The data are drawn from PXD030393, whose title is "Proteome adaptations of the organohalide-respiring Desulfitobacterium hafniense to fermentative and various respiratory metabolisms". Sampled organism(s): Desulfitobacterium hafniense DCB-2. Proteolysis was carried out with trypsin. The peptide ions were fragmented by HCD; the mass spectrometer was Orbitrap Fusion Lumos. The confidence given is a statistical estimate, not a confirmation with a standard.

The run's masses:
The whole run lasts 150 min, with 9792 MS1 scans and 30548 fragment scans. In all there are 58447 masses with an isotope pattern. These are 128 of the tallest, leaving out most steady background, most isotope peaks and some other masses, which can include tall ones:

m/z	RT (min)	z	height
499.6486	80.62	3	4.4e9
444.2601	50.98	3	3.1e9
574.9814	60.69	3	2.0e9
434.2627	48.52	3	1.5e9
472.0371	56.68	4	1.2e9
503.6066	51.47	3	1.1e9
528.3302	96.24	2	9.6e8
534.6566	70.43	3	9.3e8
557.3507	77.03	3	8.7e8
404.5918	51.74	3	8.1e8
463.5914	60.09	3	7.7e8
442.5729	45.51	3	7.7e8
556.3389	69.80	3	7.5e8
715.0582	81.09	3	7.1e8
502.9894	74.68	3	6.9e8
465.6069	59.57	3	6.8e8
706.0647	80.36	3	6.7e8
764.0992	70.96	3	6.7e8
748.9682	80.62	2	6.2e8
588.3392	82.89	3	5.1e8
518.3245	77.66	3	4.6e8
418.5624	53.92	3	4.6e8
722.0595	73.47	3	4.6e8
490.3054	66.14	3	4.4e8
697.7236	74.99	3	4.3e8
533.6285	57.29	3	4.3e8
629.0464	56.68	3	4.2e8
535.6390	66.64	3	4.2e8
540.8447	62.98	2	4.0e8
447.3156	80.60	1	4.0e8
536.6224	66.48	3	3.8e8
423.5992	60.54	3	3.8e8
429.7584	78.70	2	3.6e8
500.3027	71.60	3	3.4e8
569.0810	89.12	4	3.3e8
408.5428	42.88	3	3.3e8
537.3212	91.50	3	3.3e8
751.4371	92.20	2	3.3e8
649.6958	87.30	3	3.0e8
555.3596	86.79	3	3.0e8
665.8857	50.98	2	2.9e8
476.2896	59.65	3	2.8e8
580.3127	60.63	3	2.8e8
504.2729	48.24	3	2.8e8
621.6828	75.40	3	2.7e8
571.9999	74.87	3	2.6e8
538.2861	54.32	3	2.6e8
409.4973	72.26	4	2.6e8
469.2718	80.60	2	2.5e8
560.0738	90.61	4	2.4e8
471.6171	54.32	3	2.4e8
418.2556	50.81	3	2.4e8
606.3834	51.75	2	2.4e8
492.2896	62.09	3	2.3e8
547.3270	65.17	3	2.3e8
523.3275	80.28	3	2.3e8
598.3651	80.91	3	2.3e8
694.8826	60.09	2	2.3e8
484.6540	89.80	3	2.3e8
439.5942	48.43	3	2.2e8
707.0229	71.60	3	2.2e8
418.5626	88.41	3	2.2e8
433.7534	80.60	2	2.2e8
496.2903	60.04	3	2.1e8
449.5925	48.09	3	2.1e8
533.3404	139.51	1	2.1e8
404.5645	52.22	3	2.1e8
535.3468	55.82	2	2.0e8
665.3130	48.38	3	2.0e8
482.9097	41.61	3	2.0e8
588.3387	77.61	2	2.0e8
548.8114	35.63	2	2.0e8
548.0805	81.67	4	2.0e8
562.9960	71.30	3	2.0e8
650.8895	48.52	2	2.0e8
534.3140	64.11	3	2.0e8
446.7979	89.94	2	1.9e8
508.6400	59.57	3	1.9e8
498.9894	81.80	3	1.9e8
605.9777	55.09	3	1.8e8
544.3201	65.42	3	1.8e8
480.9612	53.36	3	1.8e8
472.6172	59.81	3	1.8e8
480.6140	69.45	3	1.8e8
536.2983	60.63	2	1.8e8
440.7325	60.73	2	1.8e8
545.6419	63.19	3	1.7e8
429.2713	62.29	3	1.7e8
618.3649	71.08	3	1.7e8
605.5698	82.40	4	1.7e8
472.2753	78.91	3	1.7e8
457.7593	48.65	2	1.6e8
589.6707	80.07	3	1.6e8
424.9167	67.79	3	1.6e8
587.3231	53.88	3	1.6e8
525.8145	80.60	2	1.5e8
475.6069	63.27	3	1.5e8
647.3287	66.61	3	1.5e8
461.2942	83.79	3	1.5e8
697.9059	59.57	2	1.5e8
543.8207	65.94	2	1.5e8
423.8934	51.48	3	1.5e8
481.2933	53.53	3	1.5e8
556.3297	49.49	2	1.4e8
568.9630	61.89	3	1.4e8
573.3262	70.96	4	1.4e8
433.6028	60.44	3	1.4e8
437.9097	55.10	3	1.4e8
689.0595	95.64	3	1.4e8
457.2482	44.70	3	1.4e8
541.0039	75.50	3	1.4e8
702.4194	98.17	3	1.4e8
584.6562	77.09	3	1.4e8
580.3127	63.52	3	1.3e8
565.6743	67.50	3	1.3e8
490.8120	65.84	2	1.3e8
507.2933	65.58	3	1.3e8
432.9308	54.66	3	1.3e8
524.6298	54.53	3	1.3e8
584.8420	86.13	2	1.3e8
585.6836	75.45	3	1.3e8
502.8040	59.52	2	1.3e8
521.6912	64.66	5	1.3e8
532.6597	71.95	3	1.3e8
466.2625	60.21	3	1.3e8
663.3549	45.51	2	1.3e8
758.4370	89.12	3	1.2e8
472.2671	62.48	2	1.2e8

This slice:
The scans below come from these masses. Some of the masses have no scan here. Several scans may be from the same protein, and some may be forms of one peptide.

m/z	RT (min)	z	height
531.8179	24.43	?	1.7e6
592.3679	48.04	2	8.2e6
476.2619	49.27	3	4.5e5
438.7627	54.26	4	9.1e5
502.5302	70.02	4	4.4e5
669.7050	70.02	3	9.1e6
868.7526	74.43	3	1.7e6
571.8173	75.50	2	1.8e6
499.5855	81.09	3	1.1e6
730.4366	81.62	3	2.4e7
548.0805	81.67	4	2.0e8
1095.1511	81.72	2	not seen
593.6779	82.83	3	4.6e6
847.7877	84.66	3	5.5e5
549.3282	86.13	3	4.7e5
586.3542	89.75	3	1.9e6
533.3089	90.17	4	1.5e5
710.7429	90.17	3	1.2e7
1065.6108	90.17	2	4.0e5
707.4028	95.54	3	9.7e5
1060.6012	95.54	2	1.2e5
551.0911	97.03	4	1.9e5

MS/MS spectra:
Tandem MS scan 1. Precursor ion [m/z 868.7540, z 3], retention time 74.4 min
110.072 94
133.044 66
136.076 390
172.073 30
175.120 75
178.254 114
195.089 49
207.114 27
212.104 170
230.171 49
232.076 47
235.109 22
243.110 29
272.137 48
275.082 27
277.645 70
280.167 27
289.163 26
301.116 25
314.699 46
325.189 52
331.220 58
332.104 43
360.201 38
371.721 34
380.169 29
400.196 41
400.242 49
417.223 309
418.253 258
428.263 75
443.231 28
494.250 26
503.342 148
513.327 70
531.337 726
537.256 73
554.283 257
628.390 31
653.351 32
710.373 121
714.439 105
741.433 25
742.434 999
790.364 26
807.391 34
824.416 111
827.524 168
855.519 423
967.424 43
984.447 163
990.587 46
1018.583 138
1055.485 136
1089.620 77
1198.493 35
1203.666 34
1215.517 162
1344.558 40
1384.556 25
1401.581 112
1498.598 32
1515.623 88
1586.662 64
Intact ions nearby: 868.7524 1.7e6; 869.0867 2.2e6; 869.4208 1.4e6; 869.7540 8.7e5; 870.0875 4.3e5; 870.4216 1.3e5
Fragment matches: {"H immonium": 110.072, "C(cam) immonium": 133.044, "Y immonium": 136.076, "int. NG": 172.073, "y1": 175.120, "int. HG": 195.089, "int. YA-CO": 207.114, "int. PN": 212.104, "intact tag": 230.171, "int. C[Carbamidomethyl]A": 232.076, "int. YA": 235.109, "int. ANG": 243.110, "y2-NH3": 272.137, "int. C[Carbamidomethyl]N": 275.082, "y5 2+": 277.645, "y2": 289.163, "int. NGE": 301.116, "int. LPN": 325.189, "b1": 331.220, "int. C[Carbamidomethyl]NG": 332.104, "y3": 360.201, "int. HGAN": 380.169, "y4-NH3": 400.196, "b2-H2O": 400.242, "y4": 417.223, "b2": 418.253, "a3": 503.342, "b3-H2O": 513.327, "b3": 531.337, "y5-NH3": 537.256, "y5": 554.283, "b4": 628.390, "y6": 653.351, "y7": 710.373, "a5": 714.439, "b5": 742.434, "y8-NH3": 807.391, "y8": 824.416, "a6": 827.524, "b6": 855.519, "y9-NH3": 967.424, "y9": 984.447, "a7": 990.587, "b7": 1018.583, "y10": 1055.485, "b8": 1089.620, "y11-NH3": 1198.493, "b9": 1203.666, "y11": 1215.517, "y12": 1344.558, "y13-NH3": 1384.556, "y13": 1401.581, "y14-NH3": 1498.598, "y14": 1515.623, "y15": 1586.662}
Interpretation: [TMT6plex]-TSLPNLYANGEC[Carbamidomethyl]AC[Carbamidomethyl]NGVHGANR
P(correct): 99%
Other possibilities: nothing close
From: L-aspartate oxidase (Dhaf_0157, B8FZE2)

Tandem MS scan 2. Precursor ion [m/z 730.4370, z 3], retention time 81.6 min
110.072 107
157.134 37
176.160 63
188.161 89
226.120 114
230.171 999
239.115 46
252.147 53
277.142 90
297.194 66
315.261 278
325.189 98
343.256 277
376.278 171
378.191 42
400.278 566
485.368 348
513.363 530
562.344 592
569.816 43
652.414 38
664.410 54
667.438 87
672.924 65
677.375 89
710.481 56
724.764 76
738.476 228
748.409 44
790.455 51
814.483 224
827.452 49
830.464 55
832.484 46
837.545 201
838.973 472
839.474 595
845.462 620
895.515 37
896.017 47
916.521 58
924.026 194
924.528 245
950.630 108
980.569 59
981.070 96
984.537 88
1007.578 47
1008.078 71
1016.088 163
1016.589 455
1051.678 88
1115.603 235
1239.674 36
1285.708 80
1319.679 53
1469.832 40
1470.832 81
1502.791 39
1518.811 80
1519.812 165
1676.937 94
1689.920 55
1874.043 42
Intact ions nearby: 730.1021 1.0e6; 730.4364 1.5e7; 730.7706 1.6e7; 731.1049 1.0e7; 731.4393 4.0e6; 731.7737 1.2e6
Fragment matches: {"H immonium": 110.072, "int. PGA": 226.120, "intact tag": 230.171, "int. TH": 239.115, "a1": 315.261, "int. GLPG": 325.189, "b1": 343.256, "y1": 376.278, "b2": 400.278, "a3": 485.368, "b3": 513.363, "y3": 562.344, "y8 2+": 569.816, "b11-NH3 2+": 664.410, "b5": 667.438, "b11 2+": 672.924, "y4": 677.375, "a6": 710.481, "precursor-NH3 3+": 724.764, "b6": 738.476, "y5": 748.409, "b14 2+": 814.483, "y6-H2O": 827.452, "y14-NH3 2+": 830.464, "b7": 837.545, "y14 2+": 838.973, "y14 2+ isotope": 839.474, "y6": 845.462, "y15 2+": 895.515, "y15 2+ isotope": 896.017, "y16 2+": 924.026, "y16 2+ isotope": 924.528, "b8": 950.630, "y7-NH3": 984.537, "b9": 1051.678, "y9": 1239.674, "y14": 1676.937}
Interpretation: [TMT6plex]-IGLPGAVLTHRPADGEK[TMT6plex]
P(correct): 99%
Other possibilities: nothing close
From: Acetate kinase (ackA, B8FRT2)

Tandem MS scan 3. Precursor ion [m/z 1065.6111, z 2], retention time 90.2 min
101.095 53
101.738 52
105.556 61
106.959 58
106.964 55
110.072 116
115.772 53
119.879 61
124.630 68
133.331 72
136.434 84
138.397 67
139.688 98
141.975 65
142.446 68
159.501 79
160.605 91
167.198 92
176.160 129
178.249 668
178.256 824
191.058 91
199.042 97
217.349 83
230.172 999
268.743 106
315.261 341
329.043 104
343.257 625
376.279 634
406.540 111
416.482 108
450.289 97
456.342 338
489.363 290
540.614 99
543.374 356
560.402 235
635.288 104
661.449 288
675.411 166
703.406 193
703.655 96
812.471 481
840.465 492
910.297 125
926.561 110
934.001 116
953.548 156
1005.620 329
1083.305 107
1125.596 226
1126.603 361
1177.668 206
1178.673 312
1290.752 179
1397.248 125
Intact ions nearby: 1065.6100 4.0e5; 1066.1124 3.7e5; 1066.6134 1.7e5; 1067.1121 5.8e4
Fragment matches: {"H immonium": 110.072, "intact tag": 230.172, "a1": 315.261, "b1": 343.257, "y1": 376.279, "b2": 456.342, "y2": 489.363, "b3": 543.374, "y3": 560.402, "y4": 661.449, "a4": 675.411, "b4": 703.406, "a5": 812.471, "b5": 840.465, "b6": 953.548, "y8": 1005.620, "b8": 1125.596, "y10": 1177.668, "y11": 1290.752}
Interpretation: [TMT6plex]-LISC[Carbamidomethyl]HLGN[Deamidated]GSSITAIK[TMT6plex]
P(correct): 98%
Other possibilities: nothing close
From: Acetate kinase (ackA, B8FRT2)

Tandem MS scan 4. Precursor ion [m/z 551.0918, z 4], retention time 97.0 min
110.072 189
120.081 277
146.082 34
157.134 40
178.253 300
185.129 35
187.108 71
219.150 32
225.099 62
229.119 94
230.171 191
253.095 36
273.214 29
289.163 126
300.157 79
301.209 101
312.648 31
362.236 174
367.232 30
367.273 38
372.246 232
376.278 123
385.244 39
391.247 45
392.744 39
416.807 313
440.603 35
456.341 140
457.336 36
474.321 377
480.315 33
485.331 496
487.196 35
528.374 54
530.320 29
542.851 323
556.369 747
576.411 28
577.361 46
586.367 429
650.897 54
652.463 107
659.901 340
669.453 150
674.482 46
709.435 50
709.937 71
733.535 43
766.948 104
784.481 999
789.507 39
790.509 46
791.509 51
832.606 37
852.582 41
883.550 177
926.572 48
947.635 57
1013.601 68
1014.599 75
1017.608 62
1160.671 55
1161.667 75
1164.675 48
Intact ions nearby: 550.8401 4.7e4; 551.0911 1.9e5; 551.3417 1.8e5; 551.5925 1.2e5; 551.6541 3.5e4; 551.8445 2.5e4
Fragment matches: {"H immonium": 110.072, "F immonium": 120.081, "int. AL-CO": 157.134, "int. AL": 185.129, "int. SH": 225.099, "int. LD": 229.119, "intact tag": 230.171, "int. HD": 253.095, "a1": 273.214, "int. ALD": 300.157, "b1": 301.209, "y5 3+": 362.236, "y2 2+": 367.273, "b2": 372.246, "y1": 376.278, "y6 3+": 391.247, "y3 2+": 416.807, "a3": 457.336, "y4 2+": 474.321, "b3": 485.331, "int. FSHD": 487.196, "a4": 528.374, "y5 2+": 542.851, "b4": 556.369, "y6-H2O 2+": 577.361, "y6 2+": 586.367, "y7-H2O 2+": 650.897, "y7 2+": 659.901, "b5": 669.453, "y8 2+": 709.435, "y8 2+ isotope": 709.937, "y2": 733.535, "y9 2+": 766.948, "b6": 784.481, "y3": 832.606, "b7": 883.550, "y4": 947.635}
Interpretation: [TMT6plex]-AALALDVFSHDVK[TMT6plex]K[TMT6plex]
P(correct): 99%
Other possibilities: nothing close
From: Acetate kinase (ackA, B8FRT2)

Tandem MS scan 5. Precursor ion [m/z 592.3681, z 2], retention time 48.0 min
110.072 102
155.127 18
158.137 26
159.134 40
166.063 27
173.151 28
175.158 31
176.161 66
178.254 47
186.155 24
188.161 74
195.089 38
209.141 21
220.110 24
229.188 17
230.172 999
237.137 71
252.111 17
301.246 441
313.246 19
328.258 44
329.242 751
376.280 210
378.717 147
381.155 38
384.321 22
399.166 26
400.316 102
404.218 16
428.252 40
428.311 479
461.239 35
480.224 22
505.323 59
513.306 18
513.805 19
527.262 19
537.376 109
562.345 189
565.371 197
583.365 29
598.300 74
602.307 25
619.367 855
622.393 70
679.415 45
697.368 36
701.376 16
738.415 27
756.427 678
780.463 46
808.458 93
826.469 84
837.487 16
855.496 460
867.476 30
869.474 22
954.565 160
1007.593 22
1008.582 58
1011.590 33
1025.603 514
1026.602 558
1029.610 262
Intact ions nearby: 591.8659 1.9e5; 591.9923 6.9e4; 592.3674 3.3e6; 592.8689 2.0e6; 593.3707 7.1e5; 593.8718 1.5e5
Fragment matches: {"H immonium": 110.072, "int. HG": 195.089, "int. VH-CO": 209.141, "intact tag": 230.172, "int. VH": 237.137, "int. HGG": 252.111, "a1": 301.246, "b1": 329.242, "y1": 376.280, "y5 2+": 378.717, "int. HGGE": 381.155, "a2": 400.316, "y6 2+": 428.252, "b2": 428.311, "y2": 505.323, "a3": 537.376, "y3": 562.345, "b3": 565.371, "precursor-H2O 2+": 583.365, "y4": 619.367, "b4": 622.393, "b5": 679.415, "y5-H2O": 738.415, "y5": 756.427, "a6": 780.463, "b6": 808.458, "y6-H2O": 837.487, "y6": 855.496}
Interpretation: [TMT6plex]-VVHGGEK[TMT6plex]
P(correct): 99%
Other possibilities: nothing close
From: Acetate kinase (ackA, B8FRT2)

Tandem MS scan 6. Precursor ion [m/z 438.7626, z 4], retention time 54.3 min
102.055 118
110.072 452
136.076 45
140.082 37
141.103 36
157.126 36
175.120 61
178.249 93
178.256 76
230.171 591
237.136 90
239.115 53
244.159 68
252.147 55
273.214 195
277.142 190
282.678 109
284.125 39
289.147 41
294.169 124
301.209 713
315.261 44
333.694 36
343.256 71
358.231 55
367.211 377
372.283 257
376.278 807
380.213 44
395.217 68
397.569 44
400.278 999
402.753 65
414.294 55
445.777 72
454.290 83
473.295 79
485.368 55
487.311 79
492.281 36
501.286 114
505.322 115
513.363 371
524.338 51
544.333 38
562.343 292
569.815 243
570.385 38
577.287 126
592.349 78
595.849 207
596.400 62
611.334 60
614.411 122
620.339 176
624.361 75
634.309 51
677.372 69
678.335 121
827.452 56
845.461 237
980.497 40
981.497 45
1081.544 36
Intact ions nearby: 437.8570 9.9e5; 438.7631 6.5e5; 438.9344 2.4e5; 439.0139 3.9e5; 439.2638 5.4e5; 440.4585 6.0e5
Relative to scan 2, this peptide measures about 437.27 Da lighter. The peaks in common include that scan's y1, y3, y4, y6 and y8 2+. Moved by the same mass, divided by the ion's charge: scan 2's b6 to 301.209 (b1 here), b7 to 400.278 (b2 here), b8 to 513.363 (b3 here), b9 to 614.411 (b4 here), b11 2+ to 454.290 (b6 2+ here).
Fragment matches: {"E immonium": 102.055, "H immonium": 110.072, "intact tag": 230.171, "int. TH": 239.115, "y2-H2O 2+": 244.159, "a1": 273.214, "int. PAD": 284.125, "int. HR": 294.169, "b1": 301.209, "a2": 372.283, "y1": 376.278, "y8 3+": 380.213, "int. THR": 395.217, "b9 3+": 397.569, "b2": 400.278, "b6-NH3 2+": 445.777, "b6 2+": 454.290, "a3": 485.368, "y2-H2O": 487.311, "y7-H2O 2+": 492.281, "y7 2+": 501.286, "y2": 505.322, "b3": 513.363, "y3-H2O": 544.333, "y3": 562.343, "y8 2+": 569.815, "b9 2+": 595.849, "b4-H2O": 596.400, "y9-H2O 2+": 611.334, "b4": 614.411, "y9 2+": 620.339, "b10 2+": 624.361, "y4": 677.372, "y6-H2O": 827.452, "y6": 845.461}
Interpretation: [TMT6plex]-AVLTHRPADGEK[TMT6plex]
P(correct): 99%
Other possibilities: nothing close
From: Acetate kinase (ackA, B8FRT2)

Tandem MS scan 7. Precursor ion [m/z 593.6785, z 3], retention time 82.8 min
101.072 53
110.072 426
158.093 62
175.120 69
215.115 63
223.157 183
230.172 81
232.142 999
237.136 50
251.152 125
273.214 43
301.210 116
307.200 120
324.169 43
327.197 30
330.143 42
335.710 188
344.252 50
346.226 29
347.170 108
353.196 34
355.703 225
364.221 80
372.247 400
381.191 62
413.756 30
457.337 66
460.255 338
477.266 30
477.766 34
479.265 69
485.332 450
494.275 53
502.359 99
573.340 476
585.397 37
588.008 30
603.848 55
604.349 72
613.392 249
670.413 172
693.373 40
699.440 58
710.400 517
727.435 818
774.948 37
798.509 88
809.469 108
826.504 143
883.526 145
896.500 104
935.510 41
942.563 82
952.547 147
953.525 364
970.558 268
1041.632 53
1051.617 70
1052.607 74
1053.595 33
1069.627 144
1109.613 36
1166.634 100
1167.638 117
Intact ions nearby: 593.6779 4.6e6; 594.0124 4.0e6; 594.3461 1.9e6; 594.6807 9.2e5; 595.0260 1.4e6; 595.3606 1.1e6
Fragment matches: {"Q immonium": 101.072, "H immonium": 110.072, "y1-NH3": 158.093, "y1": 175.120, "y2-NH3": 215.115, "int. HI-CO": 223.157, "intact tag": 230.172, "y2": 232.142, "int. VH": 237.136, "int. HI": 251.152, "a1": 273.214, "b1": 301.210, "int. SVH": 324.169, "y3-NH3": 330.143, "a2": 344.252, "y3": 347.170, "y6 2+": 355.703, "b2": 372.247, "int. GSVH": 381.191, "a3": 457.337, "y4": 460.255, "y9 2+": 477.266, "y9 2+ isotope": 477.766, "int. HILD": 479.265, "b3": 485.332, "y5": 573.340, "a4": 585.397, "precursor-NH3 3+": 588.008, "b11 2+": 603.848, "b11 2+ isotope": 604.349, "b4": 613.392, "b5": 670.413, "y6-NH3": 693.373, "a6": 699.440, "y6": 710.400, "b6": 727.435, "a7": 798.509, "y7": 809.469, "b7": 826.504, "b8": 883.526, "y8": 896.500, "y9-H2O": 935.510, "a9": 942.563, "b9-H2O": 952.547, "y9": 953.525, "b9": 970.558, "a10": 1041.632, "b10-H2O": 1051.617, "b10-NH3": 1052.607, "b10": 1069.627, "y11": 1109.613, "y12": 1166.634, "y12 isotope": 1167.638}
Interpretation: [TMT6plex]-AALQGGVGSVHILDGR
P(correct): 99%
Other possibilities: nothing close
From: Acetylglutamate kinase (argB, B8FWU9)

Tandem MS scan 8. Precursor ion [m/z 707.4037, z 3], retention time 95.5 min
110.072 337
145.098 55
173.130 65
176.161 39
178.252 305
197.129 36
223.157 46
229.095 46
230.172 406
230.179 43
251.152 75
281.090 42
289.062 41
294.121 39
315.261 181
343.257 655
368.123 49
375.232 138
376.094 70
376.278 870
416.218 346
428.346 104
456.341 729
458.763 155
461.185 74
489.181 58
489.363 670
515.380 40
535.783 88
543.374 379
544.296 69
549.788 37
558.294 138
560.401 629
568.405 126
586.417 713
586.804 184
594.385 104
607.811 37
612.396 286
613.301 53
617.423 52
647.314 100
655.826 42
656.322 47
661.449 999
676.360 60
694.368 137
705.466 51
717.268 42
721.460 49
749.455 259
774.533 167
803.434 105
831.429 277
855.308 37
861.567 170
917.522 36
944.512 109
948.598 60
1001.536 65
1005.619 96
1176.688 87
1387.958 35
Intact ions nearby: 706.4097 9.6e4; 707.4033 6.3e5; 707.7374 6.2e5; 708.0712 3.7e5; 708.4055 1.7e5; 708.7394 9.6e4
Against scan 3, this peptide measures about 10.02 Da lighter. The peaks in common include that scan's b1, b2, b3, y1, y2, y3, y4 and y8.
Fragment matches: {"H immonium": 110.072, "int. HL-CO": 223.157, "int. GNG": 229.095, "intact tag": 230.172, "int. HL": 251.152, "int. C[Trioxidation]H": 289.062, "a1": 315.261, "b1": 343.257, "int. SC[Trioxidation]H": 376.094, "y1": 376.278, "b5 2+": 416.218, "a2": 428.346, "b2": 456.341, "int. ISC[Trioxidation]H": 489.181, "y2": 489.363, "a3": 515.380, "b3": 543.374, "b8 2+": 558.294, "y3": 560.401, "b9 2+": 586.804, "y4": 661.449, "b4-H2O": 676.360, "b4": 694.368, "y5": 774.533, "a5": 803.434, "b5": 831.429, "y6": 861.567, "b6": 944.512, "y7": 948.598, "b7": 1001.536, "y8": 1005.619, "y10": 1176.688}
Interpretation: [TMT6plex]-LISC[Trioxidation]HLGNGSSITAIK[TMT6plex]
P(correct): 90%
Other possibilities: nothing close
From: Acetate kinase (ackA, B8FRT2)

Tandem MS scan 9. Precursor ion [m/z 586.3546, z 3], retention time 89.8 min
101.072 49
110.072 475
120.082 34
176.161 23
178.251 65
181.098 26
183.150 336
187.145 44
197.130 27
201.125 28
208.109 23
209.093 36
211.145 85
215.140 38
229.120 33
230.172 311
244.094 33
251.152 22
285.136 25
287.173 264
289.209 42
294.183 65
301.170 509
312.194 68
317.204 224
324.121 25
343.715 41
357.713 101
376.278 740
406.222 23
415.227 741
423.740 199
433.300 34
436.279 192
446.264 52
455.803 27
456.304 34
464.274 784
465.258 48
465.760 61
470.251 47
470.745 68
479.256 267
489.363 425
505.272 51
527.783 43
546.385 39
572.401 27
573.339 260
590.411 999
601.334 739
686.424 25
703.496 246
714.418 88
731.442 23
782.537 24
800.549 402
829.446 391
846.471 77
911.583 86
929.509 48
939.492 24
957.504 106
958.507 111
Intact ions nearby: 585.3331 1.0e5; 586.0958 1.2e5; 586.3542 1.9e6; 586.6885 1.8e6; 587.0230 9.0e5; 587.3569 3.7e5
Fragment matches: {"Q immonium": 101.072, "H immonium": 110.072, "F immonium": 120.082, "int. PI-CO": 183.150, "int. IT-CO": 187.145, "int. IT-H2O": 197.130, "int. LD-CO": 201.125, "int. PI": 211.145, "int. IT": 215.140, "int. LD": 229.120, "intact tag": 230.172, "int. DQ": 244.094, "int. HL": 251.152, "int. FH": 285.136, "a1": 289.209, "int. PIT-H2O": 294.183, "b3 2+": 301.170, "int. PIT": 312.194, "b1": 317.204, "b4 2+": 357.713, "y1": 376.278, "b5-H2O 2+": 406.222, "b5 2+": 415.227, "a2": 436.279, "b2-H2O": 446.264, "y6-H2O 2+": 455.803, "b2": 464.274, "b6-H2O 2+": 470.251, "b6-NH3 2+": 470.745, "b6 2+": 479.256, "y2": 489.363, "b7 2+": 527.783, "y3-H2O": 572.401, "a3": 573.339, "y3": 590.411, "b3": 601.334, "a4": 686.424, "y4": 703.496, "b4": 714.418, "y5-H2O": 782.537, "y5": 800.549, "b5": 829.446, "y6-NH3": 911.583, "a6": 929.509, "b6-H2O": 939.492, "b6": 957.504, "b6 isotope": 958.507}
Interpretation: [TMT6plex]-SFHLDQPITIK[TMT6plex]
P(correct): 99%
Other possibilities: nothing close
From: Uncharacterized protein (Dhaf_1440, B8FNW9)

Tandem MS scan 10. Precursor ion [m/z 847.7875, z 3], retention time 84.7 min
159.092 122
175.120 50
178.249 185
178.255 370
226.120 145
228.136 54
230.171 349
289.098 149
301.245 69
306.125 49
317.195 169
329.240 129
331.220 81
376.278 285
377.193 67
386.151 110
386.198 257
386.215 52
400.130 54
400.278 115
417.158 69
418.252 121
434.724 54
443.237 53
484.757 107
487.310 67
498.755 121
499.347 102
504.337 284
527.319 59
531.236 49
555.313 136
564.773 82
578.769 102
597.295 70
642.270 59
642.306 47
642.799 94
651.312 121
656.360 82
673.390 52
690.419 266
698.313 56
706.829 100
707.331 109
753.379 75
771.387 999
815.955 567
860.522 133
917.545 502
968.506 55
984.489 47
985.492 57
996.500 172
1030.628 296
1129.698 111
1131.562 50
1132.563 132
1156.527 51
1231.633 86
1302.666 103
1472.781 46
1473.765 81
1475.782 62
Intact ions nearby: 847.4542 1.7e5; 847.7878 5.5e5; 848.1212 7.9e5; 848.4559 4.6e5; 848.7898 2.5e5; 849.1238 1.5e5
Fragment matches: {"W immonium": 159.092, "int. PQ": 226.120, "int. QV": 228.136, "intact tag": 230.171, "int. QC[Carbamidomethyl]": 289.098, "b1": 331.220, "y1": 376.278, "b5-H2O 2+": 377.193, "int. PQC[Carbamidomethyl]": 386.151, "b5 2+": 386.198, "int. QC[Carbamidomethyl]Q": 417.158, "b2": 418.252, "b6 2+": 434.724, "y2-NH3": 487.310, "b7 2+": 498.755, "y2": 504.337, "a3": 527.319, "b3": 555.313, "b8 2+": 578.769, "int. PQC[Carbamidomethyl]QQ": 642.270, "b9 2+": 642.799, "b4": 656.360, "y3-NH3": 673.390, "y3": 690.419, "b10-NH3 2+": 698.313, "b10 2+": 706.829, "b10 2+ isotope": 707.331, "b5-H2O": 753.379, "b5": 771.387, "y5": 860.522, "y6": 917.545, "a7": 968.506, "b7": 996.500, "y7": 1030.628, "y8": 1129.698, "b8": 1156.527}
Interpretation: [TMT6plex]-TSHTDPQC[Carbamidomethyl]QQVIGGLWQK[TMT6plex]
P(correct): 99%
Other possibilities: nothing close
From: Transcription activator effector binding (Dhaf_0763, B8FW41)

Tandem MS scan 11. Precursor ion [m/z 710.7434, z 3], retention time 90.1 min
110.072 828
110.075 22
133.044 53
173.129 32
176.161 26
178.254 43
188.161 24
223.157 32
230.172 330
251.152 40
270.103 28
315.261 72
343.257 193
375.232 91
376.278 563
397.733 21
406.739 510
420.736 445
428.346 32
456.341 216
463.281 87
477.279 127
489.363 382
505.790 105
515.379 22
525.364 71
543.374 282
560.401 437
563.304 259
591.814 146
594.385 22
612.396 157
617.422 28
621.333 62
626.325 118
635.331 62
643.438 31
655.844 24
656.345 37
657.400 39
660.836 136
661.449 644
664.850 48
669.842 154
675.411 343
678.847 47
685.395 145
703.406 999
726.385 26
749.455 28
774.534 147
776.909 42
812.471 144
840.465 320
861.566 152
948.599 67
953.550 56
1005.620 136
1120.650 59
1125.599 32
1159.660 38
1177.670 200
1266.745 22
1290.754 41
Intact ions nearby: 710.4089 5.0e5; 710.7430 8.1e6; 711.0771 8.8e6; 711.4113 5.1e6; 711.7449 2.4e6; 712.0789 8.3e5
The same neutral mass as scan 3, in a different charge state and at about the same time. Shared peaks include scan 3's b8, y1, y2, y3, y4, y8, y10 and y11.
Fragment matches: {"H immonium": 110.072, "C(cam) immonium": 133.044, "int. HL-CO": 223.157, "intact tag": 230.172, "int. HL": 251.152, "a1": 315.261, "b1": 343.257, "y1": 376.278, "b5 2+": 420.736, "a2": 428.346, "b2": 456.341, "b6 2+": 477.279, "y2": 489.363, "b7 2+": 505.790, "a3": 515.379, "b3-H2O": 525.364, "b3": 543.374, "y3": 560.401, "b8 2+": 563.304, "b9 2+": 591.814, "b10-H2O 2+": 626.325, "b10 2+": 635.331, "y4-H2O": 643.438, "y4": 661.449, "b11-H2O 2+": 669.842, "a4": 675.411, "b11 2+": 678.847, "b4-H2O": 685.395, "b4": 703.406, "b12-H2O 2+": 726.385, "y5": 774.534, "b13-H2O 2+": 776.909, "a5": 812.471, "b5": 840.465, "y6": 861.566, "y7": 948.599, "b6": 953.550, "y8": 1005.620, "y9": 1120.650, "b8": 1125.599, "y10-H2O": 1159.660, "y10": 1177.670, "y11": 1290.754}
Interpretation: [TMT6plex]-LISC[Carbamidomethyl]HLGN[Deamidated]GSSITAIK[TMT6plex]
P(correct): 99%
Other possibilities: nothing close
From: Acetate kinase (ackA, B8FRT2)

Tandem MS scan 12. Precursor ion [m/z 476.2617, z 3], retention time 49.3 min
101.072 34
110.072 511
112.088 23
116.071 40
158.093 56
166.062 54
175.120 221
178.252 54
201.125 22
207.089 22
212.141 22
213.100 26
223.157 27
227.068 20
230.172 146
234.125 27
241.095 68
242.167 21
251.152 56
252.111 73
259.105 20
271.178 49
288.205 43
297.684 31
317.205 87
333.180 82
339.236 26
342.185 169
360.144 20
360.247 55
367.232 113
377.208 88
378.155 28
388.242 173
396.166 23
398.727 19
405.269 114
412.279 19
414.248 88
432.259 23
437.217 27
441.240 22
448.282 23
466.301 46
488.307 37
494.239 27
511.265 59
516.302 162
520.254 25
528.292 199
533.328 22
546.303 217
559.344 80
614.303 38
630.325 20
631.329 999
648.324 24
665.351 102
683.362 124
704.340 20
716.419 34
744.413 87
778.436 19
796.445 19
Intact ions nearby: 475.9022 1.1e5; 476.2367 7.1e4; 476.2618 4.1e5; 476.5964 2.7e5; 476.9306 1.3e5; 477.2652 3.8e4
Fragment matches: no ion series assigned
Interpretation: unassigned

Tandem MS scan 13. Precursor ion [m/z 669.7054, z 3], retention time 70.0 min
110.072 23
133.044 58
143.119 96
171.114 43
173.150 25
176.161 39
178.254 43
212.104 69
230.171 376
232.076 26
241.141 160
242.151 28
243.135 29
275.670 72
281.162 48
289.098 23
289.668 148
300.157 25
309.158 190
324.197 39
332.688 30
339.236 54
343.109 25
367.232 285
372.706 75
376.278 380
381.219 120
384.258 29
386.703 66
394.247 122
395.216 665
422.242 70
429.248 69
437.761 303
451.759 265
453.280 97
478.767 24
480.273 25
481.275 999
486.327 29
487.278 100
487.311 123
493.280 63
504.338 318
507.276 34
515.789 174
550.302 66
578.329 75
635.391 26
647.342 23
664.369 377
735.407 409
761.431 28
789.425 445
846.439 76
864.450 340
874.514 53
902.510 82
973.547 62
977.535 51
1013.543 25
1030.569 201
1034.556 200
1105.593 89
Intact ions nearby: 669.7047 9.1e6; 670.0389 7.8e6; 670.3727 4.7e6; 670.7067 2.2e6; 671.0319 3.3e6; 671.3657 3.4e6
Fragment matches: {"H immonium": 110.072, "C(cam) immonium": 133.044, "int. GI-CO": 143.119, "int. GI": 171.114, "int. NP": 212.104, "intact tag": 230.171, "int. AC[Carbamidomethyl]": 232.076, "b2 2+": 241.141, "int. IAG": 242.151, "int. IE": 243.135, "int. C[Carbamidomethyl]Q": 289.098, "b3 2+": 289.668, "int. GIE": 300.157, "int. NPP": 309.158, "y3 2+": 332.688, "a1": 339.236, "b1": 367.232, "y1": 376.278, "b5-NH3 2+": 386.703, "b5 2+": 395.216, "int. PPNI": 422.242, "b6 2+": 451.759, "a2": 453.280, "b7-NH3 2+": 478.767, "b2": 481.275, "y2-H2O": 486.327, "b7 2+": 487.278, "y2-NH3": 487.311, "int. PPNIA": 493.280, "y2": 504.338, "b8-NH3 2+": 507.276, "b8 2+": 515.789, "int. PPNIAG": 550.302, "b3": 578.329, "y3-NH3": 647.342, "y3": 664.369, "y4": 735.407, "a5": 761.431, "b5": 789.425, "y5-H2O": 846.439, "y5": 864.450, "a6": 874.514, "b6": 902.510, "b7": 973.547, "y6": 977.535, "b8-NH3": 1013.543, "b8": 1030.569, "y7": 1034.556, "y8": 1105.593}
Interpretation: [TMT6plex]-HNPPNIAGIEAC[Carbamidomethyl]QK[TMT6plex]
P(correct): 99%
Other possibilities: nothing close
From: Acetate kinase (ackA, B8FRT2)

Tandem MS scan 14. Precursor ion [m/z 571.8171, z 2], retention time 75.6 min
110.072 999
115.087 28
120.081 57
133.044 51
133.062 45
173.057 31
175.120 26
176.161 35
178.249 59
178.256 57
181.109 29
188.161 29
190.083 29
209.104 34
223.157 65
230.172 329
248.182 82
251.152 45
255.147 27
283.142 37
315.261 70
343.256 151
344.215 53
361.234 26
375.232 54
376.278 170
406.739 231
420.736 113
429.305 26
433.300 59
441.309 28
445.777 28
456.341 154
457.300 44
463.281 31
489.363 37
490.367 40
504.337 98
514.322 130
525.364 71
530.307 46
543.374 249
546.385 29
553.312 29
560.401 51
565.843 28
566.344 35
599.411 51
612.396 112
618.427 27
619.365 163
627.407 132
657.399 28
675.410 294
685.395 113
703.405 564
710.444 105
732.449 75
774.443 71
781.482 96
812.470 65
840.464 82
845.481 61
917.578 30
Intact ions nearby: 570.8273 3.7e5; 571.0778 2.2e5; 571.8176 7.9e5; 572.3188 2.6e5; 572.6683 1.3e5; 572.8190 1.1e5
Compared with scan 8, the neutral mass is about 977.57 Da lighter. Recurring here: that scan's b1, b2 and b3.
Fragment matches: {"H immonium": 110.072, "C(cam) immonium": 133.044, "y1": 133.062, "y2-NH3": 173.057, "y2": 190.083, "int. HL-CO": 223.157, "intact tag": 230.172, "int. HL": 251.152, "a1": 315.261, "b1": 343.256, "b5 2+": 420.736, "b2": 456.341, "b3-H2O": 525.364, "b3": 543.374, "a4": 675.410, "b4-H2O": 685.395, "b4": 703.405, "a5": 812.470, "b5": 840.464}
Interpretation: [TMT6plex]-LISC[Carbamidomethyl]HLGN
P(correct): 99%
Other possibilities: nothing close
From: Acetate kinase (ackA, B8FRT2)

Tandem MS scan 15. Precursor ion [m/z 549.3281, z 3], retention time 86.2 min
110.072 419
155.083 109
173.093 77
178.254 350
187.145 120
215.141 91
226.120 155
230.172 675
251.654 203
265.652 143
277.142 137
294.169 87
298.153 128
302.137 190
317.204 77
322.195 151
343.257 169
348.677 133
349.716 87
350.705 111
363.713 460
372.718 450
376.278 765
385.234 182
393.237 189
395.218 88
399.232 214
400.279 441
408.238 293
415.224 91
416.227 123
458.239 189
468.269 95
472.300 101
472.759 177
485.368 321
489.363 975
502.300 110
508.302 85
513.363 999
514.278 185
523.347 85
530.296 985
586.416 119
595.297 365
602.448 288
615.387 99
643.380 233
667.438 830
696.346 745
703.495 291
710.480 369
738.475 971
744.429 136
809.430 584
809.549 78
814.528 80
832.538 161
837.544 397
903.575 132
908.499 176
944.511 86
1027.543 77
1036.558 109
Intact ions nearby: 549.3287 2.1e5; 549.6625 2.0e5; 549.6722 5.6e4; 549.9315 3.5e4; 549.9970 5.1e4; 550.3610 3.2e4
Relative to scan 2, this peptide measures about 543.33 Da lighter. Shared peaks include scan 2's b1, b2, b3, b5, b6 and b7. Shifted by that mass, divided by the ion's charge: scan 2's y6 to 302.137 (y3 here), y8 2+ to 298.153 (y5 2+ here), y9 to 696.346 (y6 here).
Fragment matches: {"H immonium": 110.072, "int. PG": 155.083, "int. LT-CO": 187.145, "int. LT": 215.141, "int. PGA": 226.120, "intact tag": 230.172, "int. HR": 294.169, "y5 2+": 298.153, "y3": 302.137, "b1": 343.257, "y6 2+": 348.677, "int. THR": 395.218, "b2": 400.279, "y4": 458.239, "a3": 485.368, "int. LTHR": 508.302, "b3": 513.363, "y5": 595.297, "b5": 667.438, "y6": 696.346, "a6": 710.480, "b6": 738.475, "y7": 809.430, "a7": 809.549, "b7": 837.544, "y8": 908.499, "y10": 1036.558}
Interpretation: [TMT6plex]-IGLPGAVLTHRPAD
P(correct): 99%
Other possibilities: nothing close
From: Acetate kinase (ackA, B8FRT2)

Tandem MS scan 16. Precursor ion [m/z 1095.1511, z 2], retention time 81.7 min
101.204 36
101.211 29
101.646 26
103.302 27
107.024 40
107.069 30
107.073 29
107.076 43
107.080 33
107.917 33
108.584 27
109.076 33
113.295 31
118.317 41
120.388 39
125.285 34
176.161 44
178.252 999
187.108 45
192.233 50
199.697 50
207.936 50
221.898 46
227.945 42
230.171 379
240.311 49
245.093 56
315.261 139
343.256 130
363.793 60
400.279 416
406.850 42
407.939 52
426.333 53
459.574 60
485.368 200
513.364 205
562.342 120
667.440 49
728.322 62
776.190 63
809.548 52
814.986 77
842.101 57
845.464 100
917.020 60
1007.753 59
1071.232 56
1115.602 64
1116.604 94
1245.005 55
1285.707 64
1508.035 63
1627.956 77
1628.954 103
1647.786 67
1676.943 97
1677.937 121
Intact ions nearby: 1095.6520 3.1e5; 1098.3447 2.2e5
The same neutral mass as scan 2, in a different charge state and at about the same time. The peaks in common include scan 2's b1, b2, b3, b5, y3, y6 and y14.
Fragment matches: {"intact tag": 230.171, "a1": 315.261, "b1": 343.256, "b2": 400.279, "a3": 485.368, "b3": 513.364, "y3": 562.342, "b5": 667.440, "y6": 845.464, "b14": 1627.956, "b14 isotope": 1628.954, "y14": 1676.943, "y14 isotope": 1677.937}
Interpretation: [TMT6plex]-IGLPGAVLTHRPADGEK[TMT6plex]
P(correct): 90%
Other possibilities: nothing close
From: Acetate kinase (ackA, B8FRT2)

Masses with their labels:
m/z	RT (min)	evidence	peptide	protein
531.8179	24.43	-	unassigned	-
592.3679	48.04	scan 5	[TMT6plex]-VVHGGEK[TMT6plex]	ackA
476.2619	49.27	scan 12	unassigned	-
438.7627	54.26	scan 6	[TMT6plex]-AVLTHRPADGEK[TMT6plex]	ackA
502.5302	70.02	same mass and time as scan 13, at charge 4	[TMT6plex]-HNPPNIAGIEAC[Carbamidomethyl]QK[TMT6plex]	ackA
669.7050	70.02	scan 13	[TMT6plex]-HNPPNIAGIEAC[Carbamidomethyl]QK[TMT6plex]	ackA
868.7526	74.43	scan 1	[TMT6plex]-TSLPNLYANGEC[Carbamidomethyl]AC[Carbamidomethyl]NGVHGANR	L-aspartate oxidase (B8FZE2)
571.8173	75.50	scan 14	[TMT6plex]-LISC[Carbamidomethyl]HLGN	ackA
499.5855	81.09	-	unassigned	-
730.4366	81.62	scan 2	[TMT6plex]-IGLPGAVLTHRPADGEK[TMT6plex]	ackA
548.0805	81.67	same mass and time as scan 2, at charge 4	[TMT6plex]-IGLPGAVLTHRPADGEK[TMT6plex]	ackA
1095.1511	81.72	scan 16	[TMT6plex]-IGLPGAVLTHRPADGEK[TMT6plex]	ackA
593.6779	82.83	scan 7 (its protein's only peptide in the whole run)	[TMT6plex]-AALQGGVGSVHILDGR	argB (rests on one peptide)
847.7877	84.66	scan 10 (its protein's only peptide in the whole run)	[TMT6plex]-TSHTDPQC[Carbamidomethyl]QQVIGGLWQK[TMT6plex]	Transcription activator effector binding (B8FW41) (rests on one peptide)
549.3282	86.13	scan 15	[TMT6plex]-IGLPGAVLTHRPAD	ackA
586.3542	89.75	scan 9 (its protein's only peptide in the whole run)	[TMT6plex]-SFHLDQPITIK[TMT6plex]	Uncharacterized protein (B8FNW9) (rests on one peptide)
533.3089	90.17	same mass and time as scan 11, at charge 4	[TMT6plex]-LISC[Carbamidomethyl]HLGN[Deamidated]GSSITAIK[TMT6plex]	ackA
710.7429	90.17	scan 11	[TMT6plex]-LISC[Carbamidomethyl]HLGN[Deamidated]GSSITAIK[TMT6plex]	ackA
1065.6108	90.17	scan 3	[TMT6plex]-LISC[Carbamidomethyl]HLGN[Deamidated]GSSITAIK[TMT6plex]	ackA
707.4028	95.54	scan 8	[TMT6plex]-LISC[Trioxidation]HLGNGSSITAIK[TMT6plex]	ackA
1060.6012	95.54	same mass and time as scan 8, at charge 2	[TMT6plex]-LISC[Trioxidation]HLGNGSSITAIK[TMT6plex]	ackA
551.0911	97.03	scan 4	[TMT6plex]-AALALDVFSHDVK[TMT6plex]K[TMT6plex]	ackA

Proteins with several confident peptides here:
- Scans 2, 3, 4, 5, 6, 8, 11, 13, 14, 15 and 16: 8 peptides of Acetate kinase (ackA, B8FRT2). These scans cover residues 34-50, 92-98, 123-136, 204-219 and 298-311 of its 399 residues.